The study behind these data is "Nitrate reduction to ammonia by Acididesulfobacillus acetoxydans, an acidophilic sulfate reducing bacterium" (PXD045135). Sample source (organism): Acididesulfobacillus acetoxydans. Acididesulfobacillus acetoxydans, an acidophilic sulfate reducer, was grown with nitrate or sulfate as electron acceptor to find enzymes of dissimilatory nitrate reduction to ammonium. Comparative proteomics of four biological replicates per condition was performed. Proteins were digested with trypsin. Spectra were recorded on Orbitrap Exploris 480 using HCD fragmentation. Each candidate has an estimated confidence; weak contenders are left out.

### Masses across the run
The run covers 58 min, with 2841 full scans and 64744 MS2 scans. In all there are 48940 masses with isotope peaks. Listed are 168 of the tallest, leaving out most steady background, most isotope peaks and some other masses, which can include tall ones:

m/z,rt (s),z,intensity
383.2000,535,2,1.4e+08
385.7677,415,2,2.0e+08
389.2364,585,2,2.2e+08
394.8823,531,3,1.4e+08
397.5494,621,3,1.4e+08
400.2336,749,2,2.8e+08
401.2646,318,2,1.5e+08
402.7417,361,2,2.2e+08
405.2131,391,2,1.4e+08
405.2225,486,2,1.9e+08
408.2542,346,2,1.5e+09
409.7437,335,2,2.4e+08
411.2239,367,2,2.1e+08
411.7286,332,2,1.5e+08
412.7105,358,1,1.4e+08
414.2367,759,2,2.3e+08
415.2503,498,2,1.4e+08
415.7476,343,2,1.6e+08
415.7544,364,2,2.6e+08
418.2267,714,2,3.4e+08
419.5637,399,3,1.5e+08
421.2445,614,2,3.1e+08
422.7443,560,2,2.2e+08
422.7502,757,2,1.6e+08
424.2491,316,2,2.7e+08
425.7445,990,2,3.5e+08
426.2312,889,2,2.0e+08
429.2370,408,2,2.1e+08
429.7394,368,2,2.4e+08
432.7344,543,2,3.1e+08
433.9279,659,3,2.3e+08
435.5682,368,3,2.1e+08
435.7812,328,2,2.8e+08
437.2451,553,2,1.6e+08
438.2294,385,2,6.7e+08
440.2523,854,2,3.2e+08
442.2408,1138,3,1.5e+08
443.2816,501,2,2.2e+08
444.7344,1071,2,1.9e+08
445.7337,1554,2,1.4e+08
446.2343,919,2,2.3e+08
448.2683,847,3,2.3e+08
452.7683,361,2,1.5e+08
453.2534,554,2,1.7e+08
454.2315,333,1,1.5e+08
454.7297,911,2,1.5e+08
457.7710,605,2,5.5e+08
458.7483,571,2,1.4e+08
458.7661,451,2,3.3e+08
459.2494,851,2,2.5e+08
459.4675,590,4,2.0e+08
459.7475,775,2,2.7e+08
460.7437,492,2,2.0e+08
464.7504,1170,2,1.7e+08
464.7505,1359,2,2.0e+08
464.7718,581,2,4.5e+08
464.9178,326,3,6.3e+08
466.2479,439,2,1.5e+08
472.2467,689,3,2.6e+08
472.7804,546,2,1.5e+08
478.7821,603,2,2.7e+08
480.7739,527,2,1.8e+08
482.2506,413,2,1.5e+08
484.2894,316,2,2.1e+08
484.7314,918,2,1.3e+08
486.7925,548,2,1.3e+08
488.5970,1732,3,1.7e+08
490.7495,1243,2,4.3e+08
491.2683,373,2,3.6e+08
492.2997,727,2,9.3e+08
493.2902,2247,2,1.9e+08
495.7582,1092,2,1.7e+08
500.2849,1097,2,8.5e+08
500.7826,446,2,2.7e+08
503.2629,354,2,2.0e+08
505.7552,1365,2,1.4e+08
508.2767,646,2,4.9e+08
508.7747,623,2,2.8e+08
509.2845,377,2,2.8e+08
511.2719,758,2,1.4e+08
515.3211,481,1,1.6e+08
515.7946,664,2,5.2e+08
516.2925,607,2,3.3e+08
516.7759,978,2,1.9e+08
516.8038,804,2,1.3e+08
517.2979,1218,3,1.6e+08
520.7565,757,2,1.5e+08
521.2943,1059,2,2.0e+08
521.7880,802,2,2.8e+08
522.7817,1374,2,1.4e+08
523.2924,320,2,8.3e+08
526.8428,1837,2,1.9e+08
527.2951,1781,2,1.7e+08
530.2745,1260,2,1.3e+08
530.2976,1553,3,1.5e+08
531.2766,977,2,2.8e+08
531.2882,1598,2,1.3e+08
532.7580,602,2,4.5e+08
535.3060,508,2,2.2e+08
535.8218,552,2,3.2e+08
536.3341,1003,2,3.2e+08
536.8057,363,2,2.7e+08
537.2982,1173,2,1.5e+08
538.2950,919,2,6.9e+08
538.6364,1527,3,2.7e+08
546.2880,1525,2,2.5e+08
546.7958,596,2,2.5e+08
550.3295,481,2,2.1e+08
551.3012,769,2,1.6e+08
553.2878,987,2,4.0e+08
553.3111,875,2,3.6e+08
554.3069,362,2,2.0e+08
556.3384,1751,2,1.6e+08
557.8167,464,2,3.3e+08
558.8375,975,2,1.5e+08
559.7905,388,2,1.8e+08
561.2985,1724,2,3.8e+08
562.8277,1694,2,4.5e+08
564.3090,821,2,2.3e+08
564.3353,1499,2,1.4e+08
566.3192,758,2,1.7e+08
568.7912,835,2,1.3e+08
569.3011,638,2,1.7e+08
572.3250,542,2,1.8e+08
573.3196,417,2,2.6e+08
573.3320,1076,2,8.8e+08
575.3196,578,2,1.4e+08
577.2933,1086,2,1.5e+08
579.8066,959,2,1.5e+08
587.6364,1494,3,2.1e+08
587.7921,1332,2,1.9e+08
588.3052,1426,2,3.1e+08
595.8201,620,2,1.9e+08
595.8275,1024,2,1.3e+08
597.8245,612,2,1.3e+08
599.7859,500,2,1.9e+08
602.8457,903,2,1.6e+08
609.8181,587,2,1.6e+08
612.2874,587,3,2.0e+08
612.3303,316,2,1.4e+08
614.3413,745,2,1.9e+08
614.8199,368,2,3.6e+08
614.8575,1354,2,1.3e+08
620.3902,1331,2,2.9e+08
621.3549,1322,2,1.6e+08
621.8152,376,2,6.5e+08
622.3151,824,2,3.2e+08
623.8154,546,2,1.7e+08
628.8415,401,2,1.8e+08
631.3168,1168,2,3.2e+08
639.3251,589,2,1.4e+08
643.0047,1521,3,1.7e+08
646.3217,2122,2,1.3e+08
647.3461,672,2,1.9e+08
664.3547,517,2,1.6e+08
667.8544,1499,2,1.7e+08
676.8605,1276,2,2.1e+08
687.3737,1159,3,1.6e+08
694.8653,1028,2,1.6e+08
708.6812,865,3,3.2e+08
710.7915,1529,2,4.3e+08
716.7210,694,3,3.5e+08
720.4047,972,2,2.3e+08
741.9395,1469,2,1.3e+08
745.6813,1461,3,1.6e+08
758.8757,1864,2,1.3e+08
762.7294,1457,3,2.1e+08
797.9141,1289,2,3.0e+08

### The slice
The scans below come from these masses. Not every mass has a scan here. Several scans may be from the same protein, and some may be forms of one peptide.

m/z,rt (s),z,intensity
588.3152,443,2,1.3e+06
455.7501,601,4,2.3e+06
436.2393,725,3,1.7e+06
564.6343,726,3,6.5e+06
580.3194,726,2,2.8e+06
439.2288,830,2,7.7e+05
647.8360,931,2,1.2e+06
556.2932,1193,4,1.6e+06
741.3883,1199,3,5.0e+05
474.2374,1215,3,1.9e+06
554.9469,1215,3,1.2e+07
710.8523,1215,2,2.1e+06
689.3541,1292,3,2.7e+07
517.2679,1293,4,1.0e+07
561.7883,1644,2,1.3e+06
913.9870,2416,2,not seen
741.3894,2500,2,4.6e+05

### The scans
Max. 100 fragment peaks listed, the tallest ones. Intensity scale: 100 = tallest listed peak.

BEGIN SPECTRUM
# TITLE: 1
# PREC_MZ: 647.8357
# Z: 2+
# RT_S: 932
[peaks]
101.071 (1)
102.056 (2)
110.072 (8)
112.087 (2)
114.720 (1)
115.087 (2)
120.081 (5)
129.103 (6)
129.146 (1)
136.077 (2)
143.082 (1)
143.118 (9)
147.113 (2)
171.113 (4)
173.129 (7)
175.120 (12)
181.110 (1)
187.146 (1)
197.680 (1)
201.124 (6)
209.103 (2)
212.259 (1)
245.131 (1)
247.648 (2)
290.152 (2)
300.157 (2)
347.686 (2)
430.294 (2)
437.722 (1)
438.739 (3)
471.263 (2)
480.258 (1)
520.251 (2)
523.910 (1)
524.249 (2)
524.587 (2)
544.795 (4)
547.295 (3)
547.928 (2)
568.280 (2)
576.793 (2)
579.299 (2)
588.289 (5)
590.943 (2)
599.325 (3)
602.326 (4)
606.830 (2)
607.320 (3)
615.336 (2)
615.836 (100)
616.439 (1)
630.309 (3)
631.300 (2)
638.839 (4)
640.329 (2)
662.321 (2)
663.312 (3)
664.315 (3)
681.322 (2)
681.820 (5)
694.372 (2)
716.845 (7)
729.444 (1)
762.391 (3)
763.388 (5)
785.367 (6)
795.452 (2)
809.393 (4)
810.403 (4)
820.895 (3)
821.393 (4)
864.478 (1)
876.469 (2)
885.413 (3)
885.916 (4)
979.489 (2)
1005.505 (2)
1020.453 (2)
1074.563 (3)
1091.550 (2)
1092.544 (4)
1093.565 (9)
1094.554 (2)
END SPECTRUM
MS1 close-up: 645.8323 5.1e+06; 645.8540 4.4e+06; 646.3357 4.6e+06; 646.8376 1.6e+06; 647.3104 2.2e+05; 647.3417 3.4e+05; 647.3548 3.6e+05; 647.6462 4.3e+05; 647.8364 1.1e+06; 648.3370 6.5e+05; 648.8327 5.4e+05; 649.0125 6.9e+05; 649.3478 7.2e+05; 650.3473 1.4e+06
Marked peaks:
- 175.120: y_1
- 430.294: y_3
- 729.444: y_6
- 876.469: y_7
- 438.739: y_7++
- 1005.505: y_8
- 576.793: y_9++
- 143.082: b_2
- 290.152: b_3
- 599.325: y_5-NH3
- 544.795: y_9-CH4SO++
- 568.280: y_9-NH3++
- 115.087: a_2
- 615.836: prec-CH4SO++
- 638.839: prec-H2O++
- 102.056: Imm-E
- 112.087: Imm-R-NH3
- 120.081: Imm-F
Proposed peptide: AAFEM[+15.9949]IGEVRR
Probability correct: 0.90
Next best: n/a
Protein: Putative K(+)-stimulated pyrophosphate-energized sodium pump (hppA, A0A8S0VVN1)

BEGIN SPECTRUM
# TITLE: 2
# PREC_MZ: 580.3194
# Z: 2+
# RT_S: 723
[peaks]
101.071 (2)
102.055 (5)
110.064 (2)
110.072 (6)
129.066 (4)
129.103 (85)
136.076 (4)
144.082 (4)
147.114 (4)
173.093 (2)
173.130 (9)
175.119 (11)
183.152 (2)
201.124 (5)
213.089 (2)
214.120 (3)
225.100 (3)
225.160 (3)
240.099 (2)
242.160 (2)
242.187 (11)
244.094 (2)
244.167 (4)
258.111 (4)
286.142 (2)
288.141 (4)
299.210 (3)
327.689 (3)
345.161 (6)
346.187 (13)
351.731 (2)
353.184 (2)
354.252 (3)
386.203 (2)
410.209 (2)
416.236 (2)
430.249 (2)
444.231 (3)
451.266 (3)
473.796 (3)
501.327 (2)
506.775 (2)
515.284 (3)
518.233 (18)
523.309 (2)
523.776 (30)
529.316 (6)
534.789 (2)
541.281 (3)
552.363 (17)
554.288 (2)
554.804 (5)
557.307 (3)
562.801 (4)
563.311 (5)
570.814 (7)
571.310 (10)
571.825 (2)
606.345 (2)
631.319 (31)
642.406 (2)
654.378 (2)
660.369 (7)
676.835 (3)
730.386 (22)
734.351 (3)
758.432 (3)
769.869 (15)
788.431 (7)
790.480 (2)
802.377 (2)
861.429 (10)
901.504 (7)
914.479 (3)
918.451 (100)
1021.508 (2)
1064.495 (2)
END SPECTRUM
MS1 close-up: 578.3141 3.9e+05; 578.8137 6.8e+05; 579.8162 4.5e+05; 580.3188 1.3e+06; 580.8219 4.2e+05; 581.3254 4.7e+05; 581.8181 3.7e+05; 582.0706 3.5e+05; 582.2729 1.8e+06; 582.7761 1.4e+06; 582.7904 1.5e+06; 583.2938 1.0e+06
Marked peaks:
- 175.119: y_1
- 346.187: y_3
- 518.233: y_5
- 631.319: y_6
- 730.386: y_7
- 861.429: y_8
- 918.451: y_9
- 523.776: y_10++
- 242.187: b_2
- 299.210: b_3
- 430.249: b_4
- 529.316: b_5
- 642.406: b_6
- 225.160: b_2-NH3
- 501.327: a_5
- 571.310: prec-H2O++
- 286.142: int. LGD
- 288.141: int. GMV
- 416.236: int. KGMV
Proposed peptide: LKGMVLGDNGR
Probability correct: 0.99
Next best: n/a
Protein: Uncharacterized protein (DEACI_1824, A0A8S0WXV8)

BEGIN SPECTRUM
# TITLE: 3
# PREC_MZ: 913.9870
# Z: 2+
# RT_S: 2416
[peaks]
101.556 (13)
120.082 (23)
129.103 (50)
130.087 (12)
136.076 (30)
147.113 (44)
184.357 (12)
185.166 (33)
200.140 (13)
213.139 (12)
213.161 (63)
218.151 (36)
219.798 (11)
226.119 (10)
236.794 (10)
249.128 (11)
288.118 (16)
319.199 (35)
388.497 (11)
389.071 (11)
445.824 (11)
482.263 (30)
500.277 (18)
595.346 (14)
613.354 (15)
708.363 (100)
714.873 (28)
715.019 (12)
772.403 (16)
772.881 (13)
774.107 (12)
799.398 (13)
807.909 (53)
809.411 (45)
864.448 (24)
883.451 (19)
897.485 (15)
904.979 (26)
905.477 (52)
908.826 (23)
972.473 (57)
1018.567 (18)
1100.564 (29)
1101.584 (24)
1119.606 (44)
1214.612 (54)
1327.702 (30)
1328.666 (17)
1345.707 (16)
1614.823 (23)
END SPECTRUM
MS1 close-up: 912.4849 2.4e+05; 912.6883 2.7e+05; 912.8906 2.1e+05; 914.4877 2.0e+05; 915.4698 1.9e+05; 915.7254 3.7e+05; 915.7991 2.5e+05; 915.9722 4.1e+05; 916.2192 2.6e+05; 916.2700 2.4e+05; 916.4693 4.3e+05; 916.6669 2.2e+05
Marked peaks:
- 1214.612: y_11
- 1327.702: y_12
- 500.277: b_4
- 613.354: b_5
- 482.263: b_4-H2O
- 595.346: b_5-H2O
- 904.979: prec-H2O++
- 905.477: prec-NH3++
Proposed peptide: KIEELTGLKPSDPEDR
Probability correct: 0.35
Next best: n/a
Protein: Homeodomain-like (DEACI_2071, A0A8S0Y2Z7), if the peptide is right

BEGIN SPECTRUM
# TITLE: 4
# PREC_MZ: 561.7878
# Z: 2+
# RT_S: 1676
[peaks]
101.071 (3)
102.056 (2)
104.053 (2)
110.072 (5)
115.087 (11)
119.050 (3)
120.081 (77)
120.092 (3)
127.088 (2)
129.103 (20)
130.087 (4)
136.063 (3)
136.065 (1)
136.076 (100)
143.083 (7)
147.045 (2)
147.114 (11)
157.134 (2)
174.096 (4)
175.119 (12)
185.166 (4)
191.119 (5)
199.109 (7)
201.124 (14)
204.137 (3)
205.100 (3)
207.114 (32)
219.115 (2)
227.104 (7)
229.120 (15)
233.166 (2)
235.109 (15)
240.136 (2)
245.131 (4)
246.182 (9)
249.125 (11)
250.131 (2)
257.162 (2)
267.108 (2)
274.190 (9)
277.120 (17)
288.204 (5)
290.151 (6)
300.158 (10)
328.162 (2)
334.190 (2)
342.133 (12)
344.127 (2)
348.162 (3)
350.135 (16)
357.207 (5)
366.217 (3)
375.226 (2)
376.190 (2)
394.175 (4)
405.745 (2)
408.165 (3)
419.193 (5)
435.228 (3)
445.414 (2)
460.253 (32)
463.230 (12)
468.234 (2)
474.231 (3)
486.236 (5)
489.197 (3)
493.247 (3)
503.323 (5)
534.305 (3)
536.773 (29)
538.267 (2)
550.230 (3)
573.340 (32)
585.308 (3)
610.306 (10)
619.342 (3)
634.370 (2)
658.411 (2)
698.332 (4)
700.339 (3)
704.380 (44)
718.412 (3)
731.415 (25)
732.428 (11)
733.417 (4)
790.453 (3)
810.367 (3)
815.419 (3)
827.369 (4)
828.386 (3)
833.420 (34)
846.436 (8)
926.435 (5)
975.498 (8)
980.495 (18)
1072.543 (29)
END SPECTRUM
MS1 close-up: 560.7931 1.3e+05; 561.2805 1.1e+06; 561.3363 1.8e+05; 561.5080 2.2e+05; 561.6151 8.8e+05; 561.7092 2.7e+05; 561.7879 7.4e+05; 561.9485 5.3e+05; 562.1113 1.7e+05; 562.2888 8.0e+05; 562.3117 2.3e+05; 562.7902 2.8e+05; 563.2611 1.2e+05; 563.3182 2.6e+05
Relative to scan 1, this peptide measures about 172.10 Da lighter. The peaks in common include scan 1's b_2, b_3 and y_1. Shifted by that mass: that scan's y_7 to 704.380 (y_6 here), y_8 to 833.420 (y_7 here).
Marked peaks:
- 175.119: y_1
- 274.190: y_2
- 460.253: y_4
- 573.340: y_5
- 704.380: y_6
- 833.420: y_7
- 980.495: y_8
- 143.083: b_2
- 290.151: b_3
- 419.193: b_4
- 550.230: b_5
- 257.162: y_2-NH3
- 815.419: y_7-H2O
- 115.087: a_2
- 300.158: int. IGE
- 102.056: Imm-E
- 104.053: Imm-M
- 120.081: Imm-F
Proposed peptide: AAFEMIGEVR
Probability correct: 0.99
Next best: n/a
Protein: Putative K(+)-stimulated pyrophosphate-energized sodium pump (hppA, A0A8S0VVN1)
Likely co-fragmented peptide: YADLFPEDPMKEVK, charge 3, m/z 561.28; its peaks: y_1 147.114, b_2 235.109, y_2 246.182, b_3 350.135, y_3 375.226, y_4 503.323, y_6 731.415, y_9 1072.543

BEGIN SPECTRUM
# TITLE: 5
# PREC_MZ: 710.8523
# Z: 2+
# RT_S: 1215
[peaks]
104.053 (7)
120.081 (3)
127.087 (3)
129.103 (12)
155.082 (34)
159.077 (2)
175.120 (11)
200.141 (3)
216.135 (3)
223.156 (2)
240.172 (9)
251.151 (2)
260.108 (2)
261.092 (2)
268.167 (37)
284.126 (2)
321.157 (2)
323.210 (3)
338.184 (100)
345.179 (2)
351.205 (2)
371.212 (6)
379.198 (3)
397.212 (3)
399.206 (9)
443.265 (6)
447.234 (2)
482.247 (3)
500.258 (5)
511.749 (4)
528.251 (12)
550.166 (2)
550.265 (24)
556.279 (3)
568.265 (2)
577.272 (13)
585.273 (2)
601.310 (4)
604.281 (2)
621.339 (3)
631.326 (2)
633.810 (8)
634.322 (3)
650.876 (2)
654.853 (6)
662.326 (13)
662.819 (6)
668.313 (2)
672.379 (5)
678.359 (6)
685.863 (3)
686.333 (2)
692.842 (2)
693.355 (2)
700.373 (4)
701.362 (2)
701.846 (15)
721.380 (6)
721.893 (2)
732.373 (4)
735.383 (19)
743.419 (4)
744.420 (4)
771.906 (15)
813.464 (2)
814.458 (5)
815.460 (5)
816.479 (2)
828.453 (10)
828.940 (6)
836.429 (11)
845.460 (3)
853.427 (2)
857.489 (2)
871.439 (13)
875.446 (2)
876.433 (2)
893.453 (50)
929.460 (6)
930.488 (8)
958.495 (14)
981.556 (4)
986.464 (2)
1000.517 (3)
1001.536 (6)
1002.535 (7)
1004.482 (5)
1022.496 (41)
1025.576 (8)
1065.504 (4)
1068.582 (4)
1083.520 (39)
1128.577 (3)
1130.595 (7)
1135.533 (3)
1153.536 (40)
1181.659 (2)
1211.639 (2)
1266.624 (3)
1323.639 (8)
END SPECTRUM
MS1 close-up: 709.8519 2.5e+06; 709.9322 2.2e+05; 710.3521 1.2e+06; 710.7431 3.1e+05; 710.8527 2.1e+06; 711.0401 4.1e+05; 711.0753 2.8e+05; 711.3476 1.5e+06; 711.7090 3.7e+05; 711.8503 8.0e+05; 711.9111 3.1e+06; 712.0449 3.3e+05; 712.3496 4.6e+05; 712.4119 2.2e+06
Marked peaks:
- 175.120: y_1
- 338.184: y_2
- 550.265: y_4
- 678.359: y_5
- 735.383: y_6
- 836.429: y_7
- 893.453: y_8
- 447.234: y_8++
- 1022.496: y_9
- 511.749: y_9++
- 1153.536: y_10
- 577.272: y_10++
- 1266.624: y_11
- 633.810: y_11++
- 1323.639: y_12
- 662.326: y_12++
- 155.082: b_2
- 268.167: b_3
- 399.206: b_4
- 528.251: b_5
- 585.273: b_6
- 871.439: b_9
- 1083.520: b_11
- 321.157: y_2-NH3
- 875.446: y_8-H2O
- 876.433: y_8-NH3
- 1004.482: y_9-H2O
- 1135.533: y_10-H2O
- 568.265: y_10-H2O++
- 668.313: b_7-H2O
- 853.427: b_9-H2O
- 1065.504: b_11-H2O
- 127.087: a_2
- 240.172: a_3
- 371.212: a_4
- 500.258: a_5
- 701.846: prec-H2O++
- 159.077: int. GT
- 261.092: int. ME
- 104.053: Imm-M
Proposed peptide: PGIMEGTGKPDYR
Probability correct: 0.99
Next best: n/a
Protein: Putative K(+)-stimulated pyrophosphate-energized sodium pump (hppA, A0A8S0VVN1)

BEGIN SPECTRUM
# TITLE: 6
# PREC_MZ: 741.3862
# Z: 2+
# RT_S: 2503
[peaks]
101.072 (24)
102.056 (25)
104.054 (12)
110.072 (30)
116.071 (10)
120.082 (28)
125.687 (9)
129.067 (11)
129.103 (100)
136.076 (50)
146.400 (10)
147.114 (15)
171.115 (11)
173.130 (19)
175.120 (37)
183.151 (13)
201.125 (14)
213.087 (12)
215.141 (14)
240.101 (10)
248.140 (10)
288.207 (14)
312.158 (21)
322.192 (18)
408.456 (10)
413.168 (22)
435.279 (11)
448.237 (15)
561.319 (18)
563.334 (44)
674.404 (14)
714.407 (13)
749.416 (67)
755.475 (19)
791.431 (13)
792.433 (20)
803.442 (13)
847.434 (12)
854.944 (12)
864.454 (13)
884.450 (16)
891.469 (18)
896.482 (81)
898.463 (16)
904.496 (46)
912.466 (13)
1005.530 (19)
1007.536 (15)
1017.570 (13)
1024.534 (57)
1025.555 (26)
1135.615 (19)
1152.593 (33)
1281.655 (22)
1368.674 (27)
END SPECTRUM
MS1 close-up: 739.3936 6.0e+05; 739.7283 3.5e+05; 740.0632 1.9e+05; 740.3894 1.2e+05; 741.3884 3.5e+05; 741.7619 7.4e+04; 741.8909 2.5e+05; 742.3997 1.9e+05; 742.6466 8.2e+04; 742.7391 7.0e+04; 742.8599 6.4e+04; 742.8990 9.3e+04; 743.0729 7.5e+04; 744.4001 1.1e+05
Marked peaks:
- 175.120: y_1
- 322.192: y_2
- 435.279: y_3
- 563.334: y_4
- 749.416: y_5
- 896.482: y_6
- 1024.534: y_7
- 1152.593: y_8
- 1281.655: y_9
- 1368.674: y_10
- 201.125: b_2
- 1007.536: y_7-NH3
- 312.158: b_3-H2O
- 173.130: a_2
- 101.072: Imm-Q
- 102.056: Imm-E
- 120.082: Imm-F
Proposed peptide: ISEQQFWQLFR
Probability correct: 0.99
Next best: n/a
Protein: Uncharacterized protein (DEACI_1824, A0A8S0WXV8)
Likely co-fragmented peptide: KYKADSVPDEAITELLMAAR, charge 3, m/z 741.06; its peaks: y_4 448.237, y_5 561.319, y_6 674.404, b_7 792.433, y_8 904.496

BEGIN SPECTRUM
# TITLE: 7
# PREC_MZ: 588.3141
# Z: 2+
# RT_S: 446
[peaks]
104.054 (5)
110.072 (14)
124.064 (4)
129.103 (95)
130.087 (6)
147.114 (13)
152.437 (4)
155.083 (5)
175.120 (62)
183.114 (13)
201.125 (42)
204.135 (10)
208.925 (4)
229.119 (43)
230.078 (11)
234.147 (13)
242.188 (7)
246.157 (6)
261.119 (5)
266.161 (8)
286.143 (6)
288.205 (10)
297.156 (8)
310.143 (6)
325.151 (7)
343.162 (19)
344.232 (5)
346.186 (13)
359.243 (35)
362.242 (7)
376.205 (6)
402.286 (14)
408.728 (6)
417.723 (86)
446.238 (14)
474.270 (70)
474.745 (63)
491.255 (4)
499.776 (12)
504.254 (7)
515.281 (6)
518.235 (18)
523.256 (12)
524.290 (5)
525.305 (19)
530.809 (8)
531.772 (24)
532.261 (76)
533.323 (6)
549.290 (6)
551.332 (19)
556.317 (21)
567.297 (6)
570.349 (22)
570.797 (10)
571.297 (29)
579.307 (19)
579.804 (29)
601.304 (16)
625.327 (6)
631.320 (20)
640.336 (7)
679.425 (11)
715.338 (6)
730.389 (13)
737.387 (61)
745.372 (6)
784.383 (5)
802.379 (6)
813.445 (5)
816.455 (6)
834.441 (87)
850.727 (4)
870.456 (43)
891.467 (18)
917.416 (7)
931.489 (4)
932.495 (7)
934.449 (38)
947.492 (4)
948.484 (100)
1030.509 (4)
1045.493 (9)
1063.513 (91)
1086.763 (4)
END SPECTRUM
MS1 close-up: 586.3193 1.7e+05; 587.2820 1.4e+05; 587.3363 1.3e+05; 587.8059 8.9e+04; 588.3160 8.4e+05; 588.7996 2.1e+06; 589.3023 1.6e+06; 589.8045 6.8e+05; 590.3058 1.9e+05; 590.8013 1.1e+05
Compared with scan 2, this peptide measures about 15.99 Da heavier. The peaks in common include scan 2's b_2, y_1, y_3, y_5, y_6 and y_7. Shifted by that mass, divided by the ion's charge: scan 2's y_9 to 934.449, y_10++ to 531.772.
Marked peaks:
- 175.120: y_1
- 346.186: y_3
- 518.235: y_5
- 631.320: y_6
- 730.389: y_7
- 934.449: y_9
- 531.772: y_10++
- 242.188: b_2
- 917.416: y_9-NH3
- 499.776: y_10-CH4SO++
- 556.317: prec-CH4SO++
- 579.307: prec-H2O++
- 579.804: prec-NH3++
- 104.054: Imm-M
Proposed peptide: LKGM[+15.9949]VLGDNGR
Probability correct: 0.99
Next best: n/a
Protein: Uncharacterized protein (DEACI_1824, A0A8S0WXV8)

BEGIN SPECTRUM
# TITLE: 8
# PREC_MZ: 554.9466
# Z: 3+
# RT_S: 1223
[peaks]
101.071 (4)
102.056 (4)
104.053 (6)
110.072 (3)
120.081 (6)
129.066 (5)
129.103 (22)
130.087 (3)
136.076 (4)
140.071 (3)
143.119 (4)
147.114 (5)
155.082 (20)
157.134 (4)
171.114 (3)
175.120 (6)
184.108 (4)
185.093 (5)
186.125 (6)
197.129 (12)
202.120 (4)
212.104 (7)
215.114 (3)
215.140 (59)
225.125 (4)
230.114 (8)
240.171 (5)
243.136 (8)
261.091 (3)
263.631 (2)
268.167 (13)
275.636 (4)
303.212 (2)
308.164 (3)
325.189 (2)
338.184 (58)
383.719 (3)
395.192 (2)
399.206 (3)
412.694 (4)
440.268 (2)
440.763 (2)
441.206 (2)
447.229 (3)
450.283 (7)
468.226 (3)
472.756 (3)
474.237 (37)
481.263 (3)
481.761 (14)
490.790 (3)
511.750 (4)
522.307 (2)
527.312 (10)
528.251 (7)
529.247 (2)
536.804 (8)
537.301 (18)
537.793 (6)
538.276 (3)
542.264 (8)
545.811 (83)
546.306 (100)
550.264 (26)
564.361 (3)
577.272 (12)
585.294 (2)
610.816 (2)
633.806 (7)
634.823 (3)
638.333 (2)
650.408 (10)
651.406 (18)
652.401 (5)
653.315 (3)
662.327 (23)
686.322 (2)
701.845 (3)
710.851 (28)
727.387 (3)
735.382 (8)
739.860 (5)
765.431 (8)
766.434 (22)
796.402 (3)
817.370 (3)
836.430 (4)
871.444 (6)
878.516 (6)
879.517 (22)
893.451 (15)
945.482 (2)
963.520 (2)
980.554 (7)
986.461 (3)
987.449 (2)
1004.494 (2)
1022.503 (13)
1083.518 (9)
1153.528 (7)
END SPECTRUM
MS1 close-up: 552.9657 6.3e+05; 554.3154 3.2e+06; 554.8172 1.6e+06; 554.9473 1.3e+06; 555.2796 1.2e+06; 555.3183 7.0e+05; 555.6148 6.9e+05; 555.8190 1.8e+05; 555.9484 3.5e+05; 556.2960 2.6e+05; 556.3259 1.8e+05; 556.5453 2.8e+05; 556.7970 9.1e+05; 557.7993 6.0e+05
Relative to scan 5, the neutral mass is about 242.13 Da heavier. The two peak together, so the shorter may have broken off the longer in the ion source. The peaks in common include that scan's y_7, y_8, y_8++, y_9, y_9++, y_10, y_10++ and y_12++.
Marked peaks:
- 175.120: y_1
- 338.184: y_2
- 550.264: y_4
- 275.636: y_4++
- 735.382: y_6
- 836.430: y_7
- 893.451: y_8
- 447.229: y_8++
- 1022.503: y_9
- 511.750: y_9++
- 1153.528: y_10
- 577.272: y_10++
- 662.327: y_12++
- 710.851: y_13++
- 474.237: y_13+++
- 243.136: b_2
- 653.315: y_12-H2O++
- 701.845: y_13-H2O++
- 225.125: b_2-H2O
- 102.056: a_1
- 215.140: a_2
- 268.167: int. IPG
- 399.206: int. PGIM
- 528.251: int. PGIME
- 104.053: Imm-M
- 136.076: Imm-Y
Proposed peptide: EIPGIMEGTGKPDYR
Probability correct: 0.99
Next best: n/a
Protein: Putative K(+)-stimulated pyrophosphate-energized sodium pump (hppA, A0A8S0VVN1)

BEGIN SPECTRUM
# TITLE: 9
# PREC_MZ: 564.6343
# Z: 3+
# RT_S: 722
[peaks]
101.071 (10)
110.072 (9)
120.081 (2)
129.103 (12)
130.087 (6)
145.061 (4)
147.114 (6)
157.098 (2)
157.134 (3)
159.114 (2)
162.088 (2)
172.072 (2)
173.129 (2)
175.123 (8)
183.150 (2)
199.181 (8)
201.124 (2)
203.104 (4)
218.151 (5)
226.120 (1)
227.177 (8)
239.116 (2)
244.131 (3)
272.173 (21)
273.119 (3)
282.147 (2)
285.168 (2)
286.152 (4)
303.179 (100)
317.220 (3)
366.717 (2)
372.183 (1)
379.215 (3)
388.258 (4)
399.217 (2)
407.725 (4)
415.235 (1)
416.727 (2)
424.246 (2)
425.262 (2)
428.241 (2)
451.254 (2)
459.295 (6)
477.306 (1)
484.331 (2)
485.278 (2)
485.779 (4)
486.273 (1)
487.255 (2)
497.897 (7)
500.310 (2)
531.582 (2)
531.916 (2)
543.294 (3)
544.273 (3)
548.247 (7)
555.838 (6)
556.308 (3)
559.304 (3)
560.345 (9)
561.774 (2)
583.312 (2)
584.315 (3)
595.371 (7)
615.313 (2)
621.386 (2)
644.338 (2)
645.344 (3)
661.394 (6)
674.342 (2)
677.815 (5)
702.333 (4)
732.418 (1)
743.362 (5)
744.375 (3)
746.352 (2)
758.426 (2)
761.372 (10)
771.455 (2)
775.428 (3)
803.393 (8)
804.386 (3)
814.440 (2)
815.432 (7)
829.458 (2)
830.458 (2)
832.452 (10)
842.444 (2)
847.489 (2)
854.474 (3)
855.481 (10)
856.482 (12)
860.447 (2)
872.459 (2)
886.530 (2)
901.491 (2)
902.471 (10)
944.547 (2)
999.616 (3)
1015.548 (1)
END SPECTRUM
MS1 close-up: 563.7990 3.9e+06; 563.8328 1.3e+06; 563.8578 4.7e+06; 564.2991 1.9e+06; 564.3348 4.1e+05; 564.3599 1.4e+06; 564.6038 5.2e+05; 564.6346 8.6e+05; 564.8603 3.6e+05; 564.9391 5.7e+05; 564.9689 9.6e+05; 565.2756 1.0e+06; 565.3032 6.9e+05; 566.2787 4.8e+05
Marked peaks:
- 147.114: y_1
- 218.151: y_2
- 317.220: y_3
- 159.114: y_3++
- 388.258: y_4
- 459.295: y_5
- 560.345: y_6
- 661.394: y_7
- 775.428: y_8
- 832.452: y_9
- 416.727: y_9++
- 203.104: b_2
- 559.304: b_5
- 674.342: b_6
- 761.372: b_7
- 860.447: b_8
- 129.103: y_1-H2O
- 130.087: y_1-NH3
- 201.124: y_2-NH3
- 379.215: y_8-H2O++
- 814.440: y_9-H2O
- 815.432: y_9-NH3
- 407.725: y_9-H2O++
- 743.362: b_7-H2O
- 372.183: b_7-H2O++
- 226.120: int. SVG-H2O
- 244.131: int. SVG
- 273.119: int. GNT
Proposed peptide: TTDKLDSVGNTTAAVAK
Probability correct: 0.99
Next best: n/a
Protein: Putative K(+)-stimulated pyrophosphate-energized sodium pump (hppA, A0A8S0VVN1)
Likely co-fragmented peptide: ILVTSAGPGEGK, charge 2, m/z 564.82; its peaks: b_2 227.177, y_5 487.255, y_6 544.273, y_7 615.313, y_9 803.393, y_11 1015.548

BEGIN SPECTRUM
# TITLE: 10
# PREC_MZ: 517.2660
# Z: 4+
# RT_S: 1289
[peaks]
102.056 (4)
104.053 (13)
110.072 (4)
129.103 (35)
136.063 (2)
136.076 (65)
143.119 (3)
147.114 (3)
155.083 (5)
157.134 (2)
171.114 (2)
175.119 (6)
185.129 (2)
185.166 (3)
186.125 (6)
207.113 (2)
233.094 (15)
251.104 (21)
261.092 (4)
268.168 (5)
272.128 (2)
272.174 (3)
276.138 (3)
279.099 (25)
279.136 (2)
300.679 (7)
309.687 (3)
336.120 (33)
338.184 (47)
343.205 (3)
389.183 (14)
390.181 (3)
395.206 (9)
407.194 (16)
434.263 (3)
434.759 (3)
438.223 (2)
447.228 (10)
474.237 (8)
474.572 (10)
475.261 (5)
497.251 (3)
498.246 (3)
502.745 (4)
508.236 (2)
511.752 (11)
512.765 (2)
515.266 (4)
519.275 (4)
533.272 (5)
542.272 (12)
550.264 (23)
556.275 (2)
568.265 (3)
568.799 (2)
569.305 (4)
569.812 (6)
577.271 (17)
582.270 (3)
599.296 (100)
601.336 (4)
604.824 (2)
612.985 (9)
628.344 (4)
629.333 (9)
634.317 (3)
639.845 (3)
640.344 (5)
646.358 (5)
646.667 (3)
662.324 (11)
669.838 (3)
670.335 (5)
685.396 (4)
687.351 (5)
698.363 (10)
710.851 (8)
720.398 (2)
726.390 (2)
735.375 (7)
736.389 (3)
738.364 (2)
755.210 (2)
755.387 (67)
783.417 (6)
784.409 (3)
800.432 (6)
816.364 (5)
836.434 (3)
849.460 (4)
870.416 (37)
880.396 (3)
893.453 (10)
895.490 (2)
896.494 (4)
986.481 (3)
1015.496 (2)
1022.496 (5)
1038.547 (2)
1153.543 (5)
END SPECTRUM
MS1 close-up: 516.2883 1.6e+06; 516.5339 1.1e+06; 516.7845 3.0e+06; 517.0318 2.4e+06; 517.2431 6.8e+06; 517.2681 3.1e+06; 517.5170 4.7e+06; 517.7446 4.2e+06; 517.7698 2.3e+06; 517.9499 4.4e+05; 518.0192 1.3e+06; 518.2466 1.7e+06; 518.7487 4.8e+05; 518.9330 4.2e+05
Against scan 8, the neutral mass is about 403.22 Da heavier. The peaks in common include that scan's y_8++, y_9, y_9++, y_10, y_10++, y_12++, y_13++ and y_13+++. Moved by the same mass: that scan's b_2 to 646.358 (b_5 here).
Marked peaks:
- 175.119: y_1
- 338.184: y_2
- 550.264: y_4
- 735.375: y_6
- 836.434: y_7
- 893.453: y_8
- 447.228: y_8++
- 1022.496: y_9
- 511.752: y_9++
- 1153.543: y_10
- 577.271: y_10++
- 662.324: y_12++
- 710.851: y_13++
- 474.237: y_13+++
- 646.667: y_17+++
- 276.138: b_2
- 533.272: b_4
- 646.358: b_5
- 800.432: b_7
- 438.223: y_8-H2O++
- 502.745: y_9-H2O++
- 568.265: y_10-H2O++
- 515.266: b_4-H2O
- 628.344: b_5-H2O
- 629.333: b_5-NH3
- 726.390: b_6-NH3
- 896.494: b_8-NH3
- 512.765: prec-H2O++++
- 268.168: int. IPG
- 102.056: Imm-E
- 104.053: Imm-M
- 136.076: Imm-Y
- 474.572: y_13+++ isotope
Proposed peptide: QFKEIPGIMEGTGKPDYR
Probability correct: 0.99
Next best: n/a
Protein: Putative K(+)-stimulated pyrophosphate-energized sodium pump (hppA, A0A8S0VVN1)
Likely co-fragmented peptide: YDGVGFGYR, charge 2, m/z 517.24; its peaks: b_2 279.099, b_3 336.120, y_3 395.206, y_4 542.272, y_5 599.296, y_6 698.363, y_7 755.387, y_8 870.416

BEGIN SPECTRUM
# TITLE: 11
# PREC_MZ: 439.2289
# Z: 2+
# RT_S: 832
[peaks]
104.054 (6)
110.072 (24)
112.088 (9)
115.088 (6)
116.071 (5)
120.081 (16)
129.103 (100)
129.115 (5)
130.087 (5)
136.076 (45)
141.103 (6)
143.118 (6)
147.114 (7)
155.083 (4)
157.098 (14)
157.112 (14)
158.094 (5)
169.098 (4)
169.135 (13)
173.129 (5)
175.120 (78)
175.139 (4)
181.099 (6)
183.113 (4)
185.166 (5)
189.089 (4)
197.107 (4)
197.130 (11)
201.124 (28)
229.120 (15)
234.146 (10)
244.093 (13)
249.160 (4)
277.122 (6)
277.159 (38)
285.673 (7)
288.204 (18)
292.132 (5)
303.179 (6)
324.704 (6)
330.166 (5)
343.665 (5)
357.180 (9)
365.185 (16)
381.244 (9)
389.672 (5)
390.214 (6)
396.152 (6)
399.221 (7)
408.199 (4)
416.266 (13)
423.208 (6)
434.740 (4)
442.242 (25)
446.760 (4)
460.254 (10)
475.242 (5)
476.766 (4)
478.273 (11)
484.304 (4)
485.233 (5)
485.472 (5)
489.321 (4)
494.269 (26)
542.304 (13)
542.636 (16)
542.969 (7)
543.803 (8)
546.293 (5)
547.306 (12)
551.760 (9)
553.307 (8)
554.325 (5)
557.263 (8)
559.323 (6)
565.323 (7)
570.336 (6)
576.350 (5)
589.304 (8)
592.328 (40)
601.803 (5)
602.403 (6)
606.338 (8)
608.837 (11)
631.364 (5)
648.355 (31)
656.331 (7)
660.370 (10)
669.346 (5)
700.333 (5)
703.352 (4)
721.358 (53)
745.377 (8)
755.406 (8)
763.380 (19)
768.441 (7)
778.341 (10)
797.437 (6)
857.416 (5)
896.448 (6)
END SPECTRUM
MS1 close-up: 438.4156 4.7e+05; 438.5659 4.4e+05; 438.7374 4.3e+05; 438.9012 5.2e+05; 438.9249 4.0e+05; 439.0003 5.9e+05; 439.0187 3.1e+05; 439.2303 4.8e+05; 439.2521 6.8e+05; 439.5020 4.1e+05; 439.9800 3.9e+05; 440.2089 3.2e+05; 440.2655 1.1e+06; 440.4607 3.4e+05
Marked peaks:
- 147.114: y_1
- 234.146: y_2
- 365.185: y_3
- 478.273: y_4
- 606.338: y_5
- 721.358: y_6
- 157.098: b_2
- 130.087: y_1-NH3
- 589.304: y_5-NH3
- 703.352: y_6-H2O
- 129.103: a_2
- 357.180: int. DQL
- 104.054: Imm-M
Proposed peptide: GVDQLMSK
Probability correct: 0.99
Next best: n/a
Protein: Uroporphyrinogen decarboxylase (DEACI_3311, A0A8S0WHE5)
Likely co-fragmented peptide: KYLLHTVVADR, charge 3, m/z 438.92; its peaks: y_1 175.120, y_4 460.254, y_5 559.323, y_6 660.370, y_7 797.437

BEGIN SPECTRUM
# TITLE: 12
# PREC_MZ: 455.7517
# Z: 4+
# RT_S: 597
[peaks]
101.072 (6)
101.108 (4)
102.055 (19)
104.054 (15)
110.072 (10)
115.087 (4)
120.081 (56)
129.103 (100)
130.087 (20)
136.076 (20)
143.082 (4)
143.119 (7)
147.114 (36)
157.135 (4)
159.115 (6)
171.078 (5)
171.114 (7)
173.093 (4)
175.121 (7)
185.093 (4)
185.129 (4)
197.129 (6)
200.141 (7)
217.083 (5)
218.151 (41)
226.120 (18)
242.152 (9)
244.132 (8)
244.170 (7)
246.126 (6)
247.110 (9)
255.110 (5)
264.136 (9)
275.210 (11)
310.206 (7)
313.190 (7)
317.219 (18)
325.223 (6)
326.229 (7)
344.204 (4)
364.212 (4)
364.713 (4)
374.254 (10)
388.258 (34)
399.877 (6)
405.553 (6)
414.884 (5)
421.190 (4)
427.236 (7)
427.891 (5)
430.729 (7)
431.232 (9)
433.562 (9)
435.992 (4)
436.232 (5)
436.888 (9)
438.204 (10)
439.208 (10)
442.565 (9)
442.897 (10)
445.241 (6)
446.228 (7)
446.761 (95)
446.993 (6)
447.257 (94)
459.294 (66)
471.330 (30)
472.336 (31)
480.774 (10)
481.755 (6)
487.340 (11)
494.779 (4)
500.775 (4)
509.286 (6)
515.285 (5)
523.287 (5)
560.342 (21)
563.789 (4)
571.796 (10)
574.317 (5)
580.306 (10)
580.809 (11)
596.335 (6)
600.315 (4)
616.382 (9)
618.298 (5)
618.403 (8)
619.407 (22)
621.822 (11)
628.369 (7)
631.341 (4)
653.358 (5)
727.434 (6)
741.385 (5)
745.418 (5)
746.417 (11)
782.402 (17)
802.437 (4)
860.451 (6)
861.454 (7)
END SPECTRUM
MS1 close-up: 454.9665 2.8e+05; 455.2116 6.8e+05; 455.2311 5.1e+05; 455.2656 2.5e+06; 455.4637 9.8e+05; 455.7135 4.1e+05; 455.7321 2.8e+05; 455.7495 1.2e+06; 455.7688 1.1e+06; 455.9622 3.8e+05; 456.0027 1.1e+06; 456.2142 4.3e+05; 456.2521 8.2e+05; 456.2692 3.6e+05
Compared with scan 9, the neutral mass is about 128.10 Da heavier. Shared peaks include scan 9's y_1, y_2, y_3, y_3++, y_4, y_5 and y_6. Shifted by that mass: that scan's b_6 to 802.437 (b_7 here).
Marked peaks:
- 147.114: y_1
- 218.151: y_2
- 317.219: y_3
- 159.115: y_3++
- 388.258: y_4
- 459.294: y_5
- 560.342: y_6
- 446.228: b_4
- 574.317: b_5
- 344.204: b_6++
- 802.437: b_7
- 445.241: b_8++
- 494.779: b_9++
- 523.287: b_10++
- 580.306: b_11++
- 129.103: y_1-H2O
- 130.087: y_1-NH3
- 200.141: y_2-H2O
- 500.775: y_11-H2O++
- 313.190: b_3-H2O
- 436.232: b_8-H2O++
- 571.796: b_11-NH3++
- 621.822: b_12-H2O++
- 101.108: a_1
- 226.120: int. SVG-H2O
- 242.152: int. AAV
- 244.132: int. SVG
- 580.809: b_11++ isotope
Proposed peptide: KTTDKLDSVGNTTAAVAK
Probability correct: 0.99
Next best: n/a
Protein: Putative K(+)-stimulated pyrophosphate-energized sodium pump (hppA, A0A8S0VVN1)

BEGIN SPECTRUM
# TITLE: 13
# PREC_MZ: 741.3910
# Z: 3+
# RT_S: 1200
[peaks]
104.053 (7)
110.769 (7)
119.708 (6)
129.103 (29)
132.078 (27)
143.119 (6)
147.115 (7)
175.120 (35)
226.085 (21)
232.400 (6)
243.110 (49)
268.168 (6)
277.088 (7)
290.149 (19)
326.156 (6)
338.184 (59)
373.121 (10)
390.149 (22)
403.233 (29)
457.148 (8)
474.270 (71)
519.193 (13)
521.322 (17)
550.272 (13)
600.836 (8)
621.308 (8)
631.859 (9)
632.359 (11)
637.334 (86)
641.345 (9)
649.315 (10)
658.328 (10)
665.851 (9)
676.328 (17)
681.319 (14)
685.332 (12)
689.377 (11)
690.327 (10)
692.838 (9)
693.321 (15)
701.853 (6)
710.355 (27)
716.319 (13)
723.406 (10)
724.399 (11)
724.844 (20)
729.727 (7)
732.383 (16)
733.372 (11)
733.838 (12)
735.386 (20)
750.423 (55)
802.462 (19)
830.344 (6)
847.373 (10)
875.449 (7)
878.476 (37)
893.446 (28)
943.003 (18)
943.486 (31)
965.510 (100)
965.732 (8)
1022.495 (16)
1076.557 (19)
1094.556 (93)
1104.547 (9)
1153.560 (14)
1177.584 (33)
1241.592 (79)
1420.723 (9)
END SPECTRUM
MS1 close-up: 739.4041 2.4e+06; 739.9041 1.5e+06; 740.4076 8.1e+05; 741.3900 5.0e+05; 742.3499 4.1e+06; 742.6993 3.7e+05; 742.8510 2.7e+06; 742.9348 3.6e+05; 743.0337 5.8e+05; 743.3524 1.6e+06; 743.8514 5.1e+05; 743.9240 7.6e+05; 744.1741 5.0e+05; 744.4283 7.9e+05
Against scan 10, the neutral mass is about 156.12 Da heavier. The peaks in common include scan 10's y_1, y_2, y_4, y_6, y_8 and y_9. Shifted by that mass: scan 10's b_4 to 689.377 (b_5 here), b_5 to 802.462 (b_6 here).
Marked peaks:
- 175.120: y_1
- 338.184: y_2
- 550.272: y_4
- 735.386: y_6
- 893.446: y_8
- 1022.495: y_9
- 689.377: b_5
- 802.462: b_6
- 600.836: b_10++
- 943.003: b_17++
- 875.449: y_8-H2O
- 701.853: y_13-H2O++
- 104.053: Imm-M
Proposed peptide: RQFKEIPGIMEGTGKPDYR
Probability correct: 0.90
Next best: n/a
Protein: Putative K(+)-stimulated pyrophosphate-energized sodium pump (hppA, A0A8S0VVN1)
Likely co-fragmented peptide: NQM[+15.9949]ESQLYALDR, charge 2, m/z 742.35; its peaks: b_2 243.110, y_2 290.149, b_3 390.149, y_3 403.233, y_4 474.270, b_4 519.193, y_5 637.334, y_6 750.423, y_7 878.476, y_8 965.510, y_9 1094.556, y_10 1241.592

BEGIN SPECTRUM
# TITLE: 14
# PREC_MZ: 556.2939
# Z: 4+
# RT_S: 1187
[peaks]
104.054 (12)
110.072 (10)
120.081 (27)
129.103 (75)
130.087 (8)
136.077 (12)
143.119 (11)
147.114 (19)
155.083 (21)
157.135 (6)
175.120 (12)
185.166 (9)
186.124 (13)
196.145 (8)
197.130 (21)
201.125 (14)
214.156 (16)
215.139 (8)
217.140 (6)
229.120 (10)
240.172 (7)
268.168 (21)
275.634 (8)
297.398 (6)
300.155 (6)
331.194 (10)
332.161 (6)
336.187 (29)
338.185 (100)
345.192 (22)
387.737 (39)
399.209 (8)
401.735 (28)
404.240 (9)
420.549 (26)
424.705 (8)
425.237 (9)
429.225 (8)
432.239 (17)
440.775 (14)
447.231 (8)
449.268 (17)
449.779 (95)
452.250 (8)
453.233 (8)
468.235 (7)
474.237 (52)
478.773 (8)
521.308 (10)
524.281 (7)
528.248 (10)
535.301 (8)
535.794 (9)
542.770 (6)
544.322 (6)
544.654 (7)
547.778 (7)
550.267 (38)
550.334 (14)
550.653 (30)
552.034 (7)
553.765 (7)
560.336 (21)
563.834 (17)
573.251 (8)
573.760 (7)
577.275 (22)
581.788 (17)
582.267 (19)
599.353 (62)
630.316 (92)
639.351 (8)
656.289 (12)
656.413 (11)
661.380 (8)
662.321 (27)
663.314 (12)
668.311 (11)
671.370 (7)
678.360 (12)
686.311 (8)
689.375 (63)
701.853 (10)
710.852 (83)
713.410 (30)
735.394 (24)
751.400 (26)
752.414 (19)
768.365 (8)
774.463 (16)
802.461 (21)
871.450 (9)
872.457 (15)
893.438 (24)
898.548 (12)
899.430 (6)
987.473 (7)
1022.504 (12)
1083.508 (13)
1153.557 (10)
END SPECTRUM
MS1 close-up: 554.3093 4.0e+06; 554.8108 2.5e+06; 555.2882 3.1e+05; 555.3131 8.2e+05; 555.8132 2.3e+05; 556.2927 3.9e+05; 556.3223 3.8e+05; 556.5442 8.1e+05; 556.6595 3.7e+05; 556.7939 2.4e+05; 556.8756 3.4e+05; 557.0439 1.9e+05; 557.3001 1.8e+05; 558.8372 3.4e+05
The same neutral mass as scan 13, in a different charge state and at about the same time. The peaks in common include that scan's b_5, b_6, y_1, y_2, y_4 and y_9.
Marked peaks:
- 175.120: y_1
- 338.185: y_2
- 550.267: y_4
- 275.634: y_4++
- 678.360: y_5
- 447.231: y_8++
- 1022.504: y_9
- 577.275: y_10++
- 662.321: y_12++
- 710.852: y_13++
- 474.237: y_13+++
- 432.239: b_3
- 560.336: b_4
- 689.375: b_5
- 345.192: b_5++
- 802.461: b_6
- 401.735: b_6++
- 478.773: b_8++
- 701.853: y_13-H2O++
- 671.370: b_5-H2O
- 336.187: b_5-H2O++
- 735.394: b_13-H2O++
- 404.240: a_3
- 661.380: a_5
- 774.463: a_6
- 552.034: prec-NH3++++
- 268.168: int. IPG
- 399.209: int. PGIM
- 528.248: int. PGIME
- 104.054: Imm-M
- 120.081: Imm-F
- 136.077: Imm-Y
Proposed peptide: RQFKEIPGIMEGTGKPDYR
Probability correct: 0.99
Next best: n/a
Protein: Putative K(+)-stimulated pyrophosphate-energized sodium pump (hppA, A0A8S0VVN1)

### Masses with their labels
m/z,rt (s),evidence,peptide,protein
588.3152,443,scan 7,LKGM[+15.9949]VLGDNGR,Uncharacterized protein (A0A8S0WXV8)
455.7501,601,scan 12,KTTDKLDSVGNTTAAVAK,hppA
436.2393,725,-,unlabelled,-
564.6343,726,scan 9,TTDKLDSVGNTTAAVAK,hppA
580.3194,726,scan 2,LKGMVLGDNGR,Uncharacterized protein (A0A8S0WXV8)
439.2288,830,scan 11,GVDQLMSK,Uroporphyrinogen decarboxylase (A0A8S0WHE5)
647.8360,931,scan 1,AAFEM[+15.9949]IGEVRR,hppA
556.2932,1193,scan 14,RQFKEIPGIMEGTGKPDYR,hppA
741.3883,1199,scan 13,RQFKEIPGIMEGTGKPDYR,hppA
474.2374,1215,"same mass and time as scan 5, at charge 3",PGIMEGTGKPDYR,hppA
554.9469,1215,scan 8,EIPGIMEGTGKPDYR,hppA
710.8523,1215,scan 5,PGIMEGTGKPDYR,hppA
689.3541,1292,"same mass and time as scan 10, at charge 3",QFKEIPGIMEGTGKPDYR,hppA
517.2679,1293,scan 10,QFKEIPGIMEGTGKPDYR,hppA
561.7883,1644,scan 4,AAFEMIGEVR,hppA
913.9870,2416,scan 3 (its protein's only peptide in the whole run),KIEELTGLKPSDPEDR (only a guess),"Homeodomain-like (A0A8S0Y2Z7), if the peptide is right (rests on one peptide)"
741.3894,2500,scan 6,ISEQQFWQLFR,Uncharacterized protein (A0A8S0WXV8)

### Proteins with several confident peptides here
- Scans 1, 4, 5, 8, 9, 10, 12, 13 and 14: 8 peptides of Putative K(+)-stimulated pyrophosphate-energized sodium pump (hppA, A0A8S0VVN1). These scans cover residues 444-461 and 520-548 of its 670 residues.
- Scans 2, 6 and 7: 2 peptides of Uncharacterized protein (DEACI_1824, A0A8S0WXV8). These scans cover residues 61-71 and 75-85 of its 104 residues.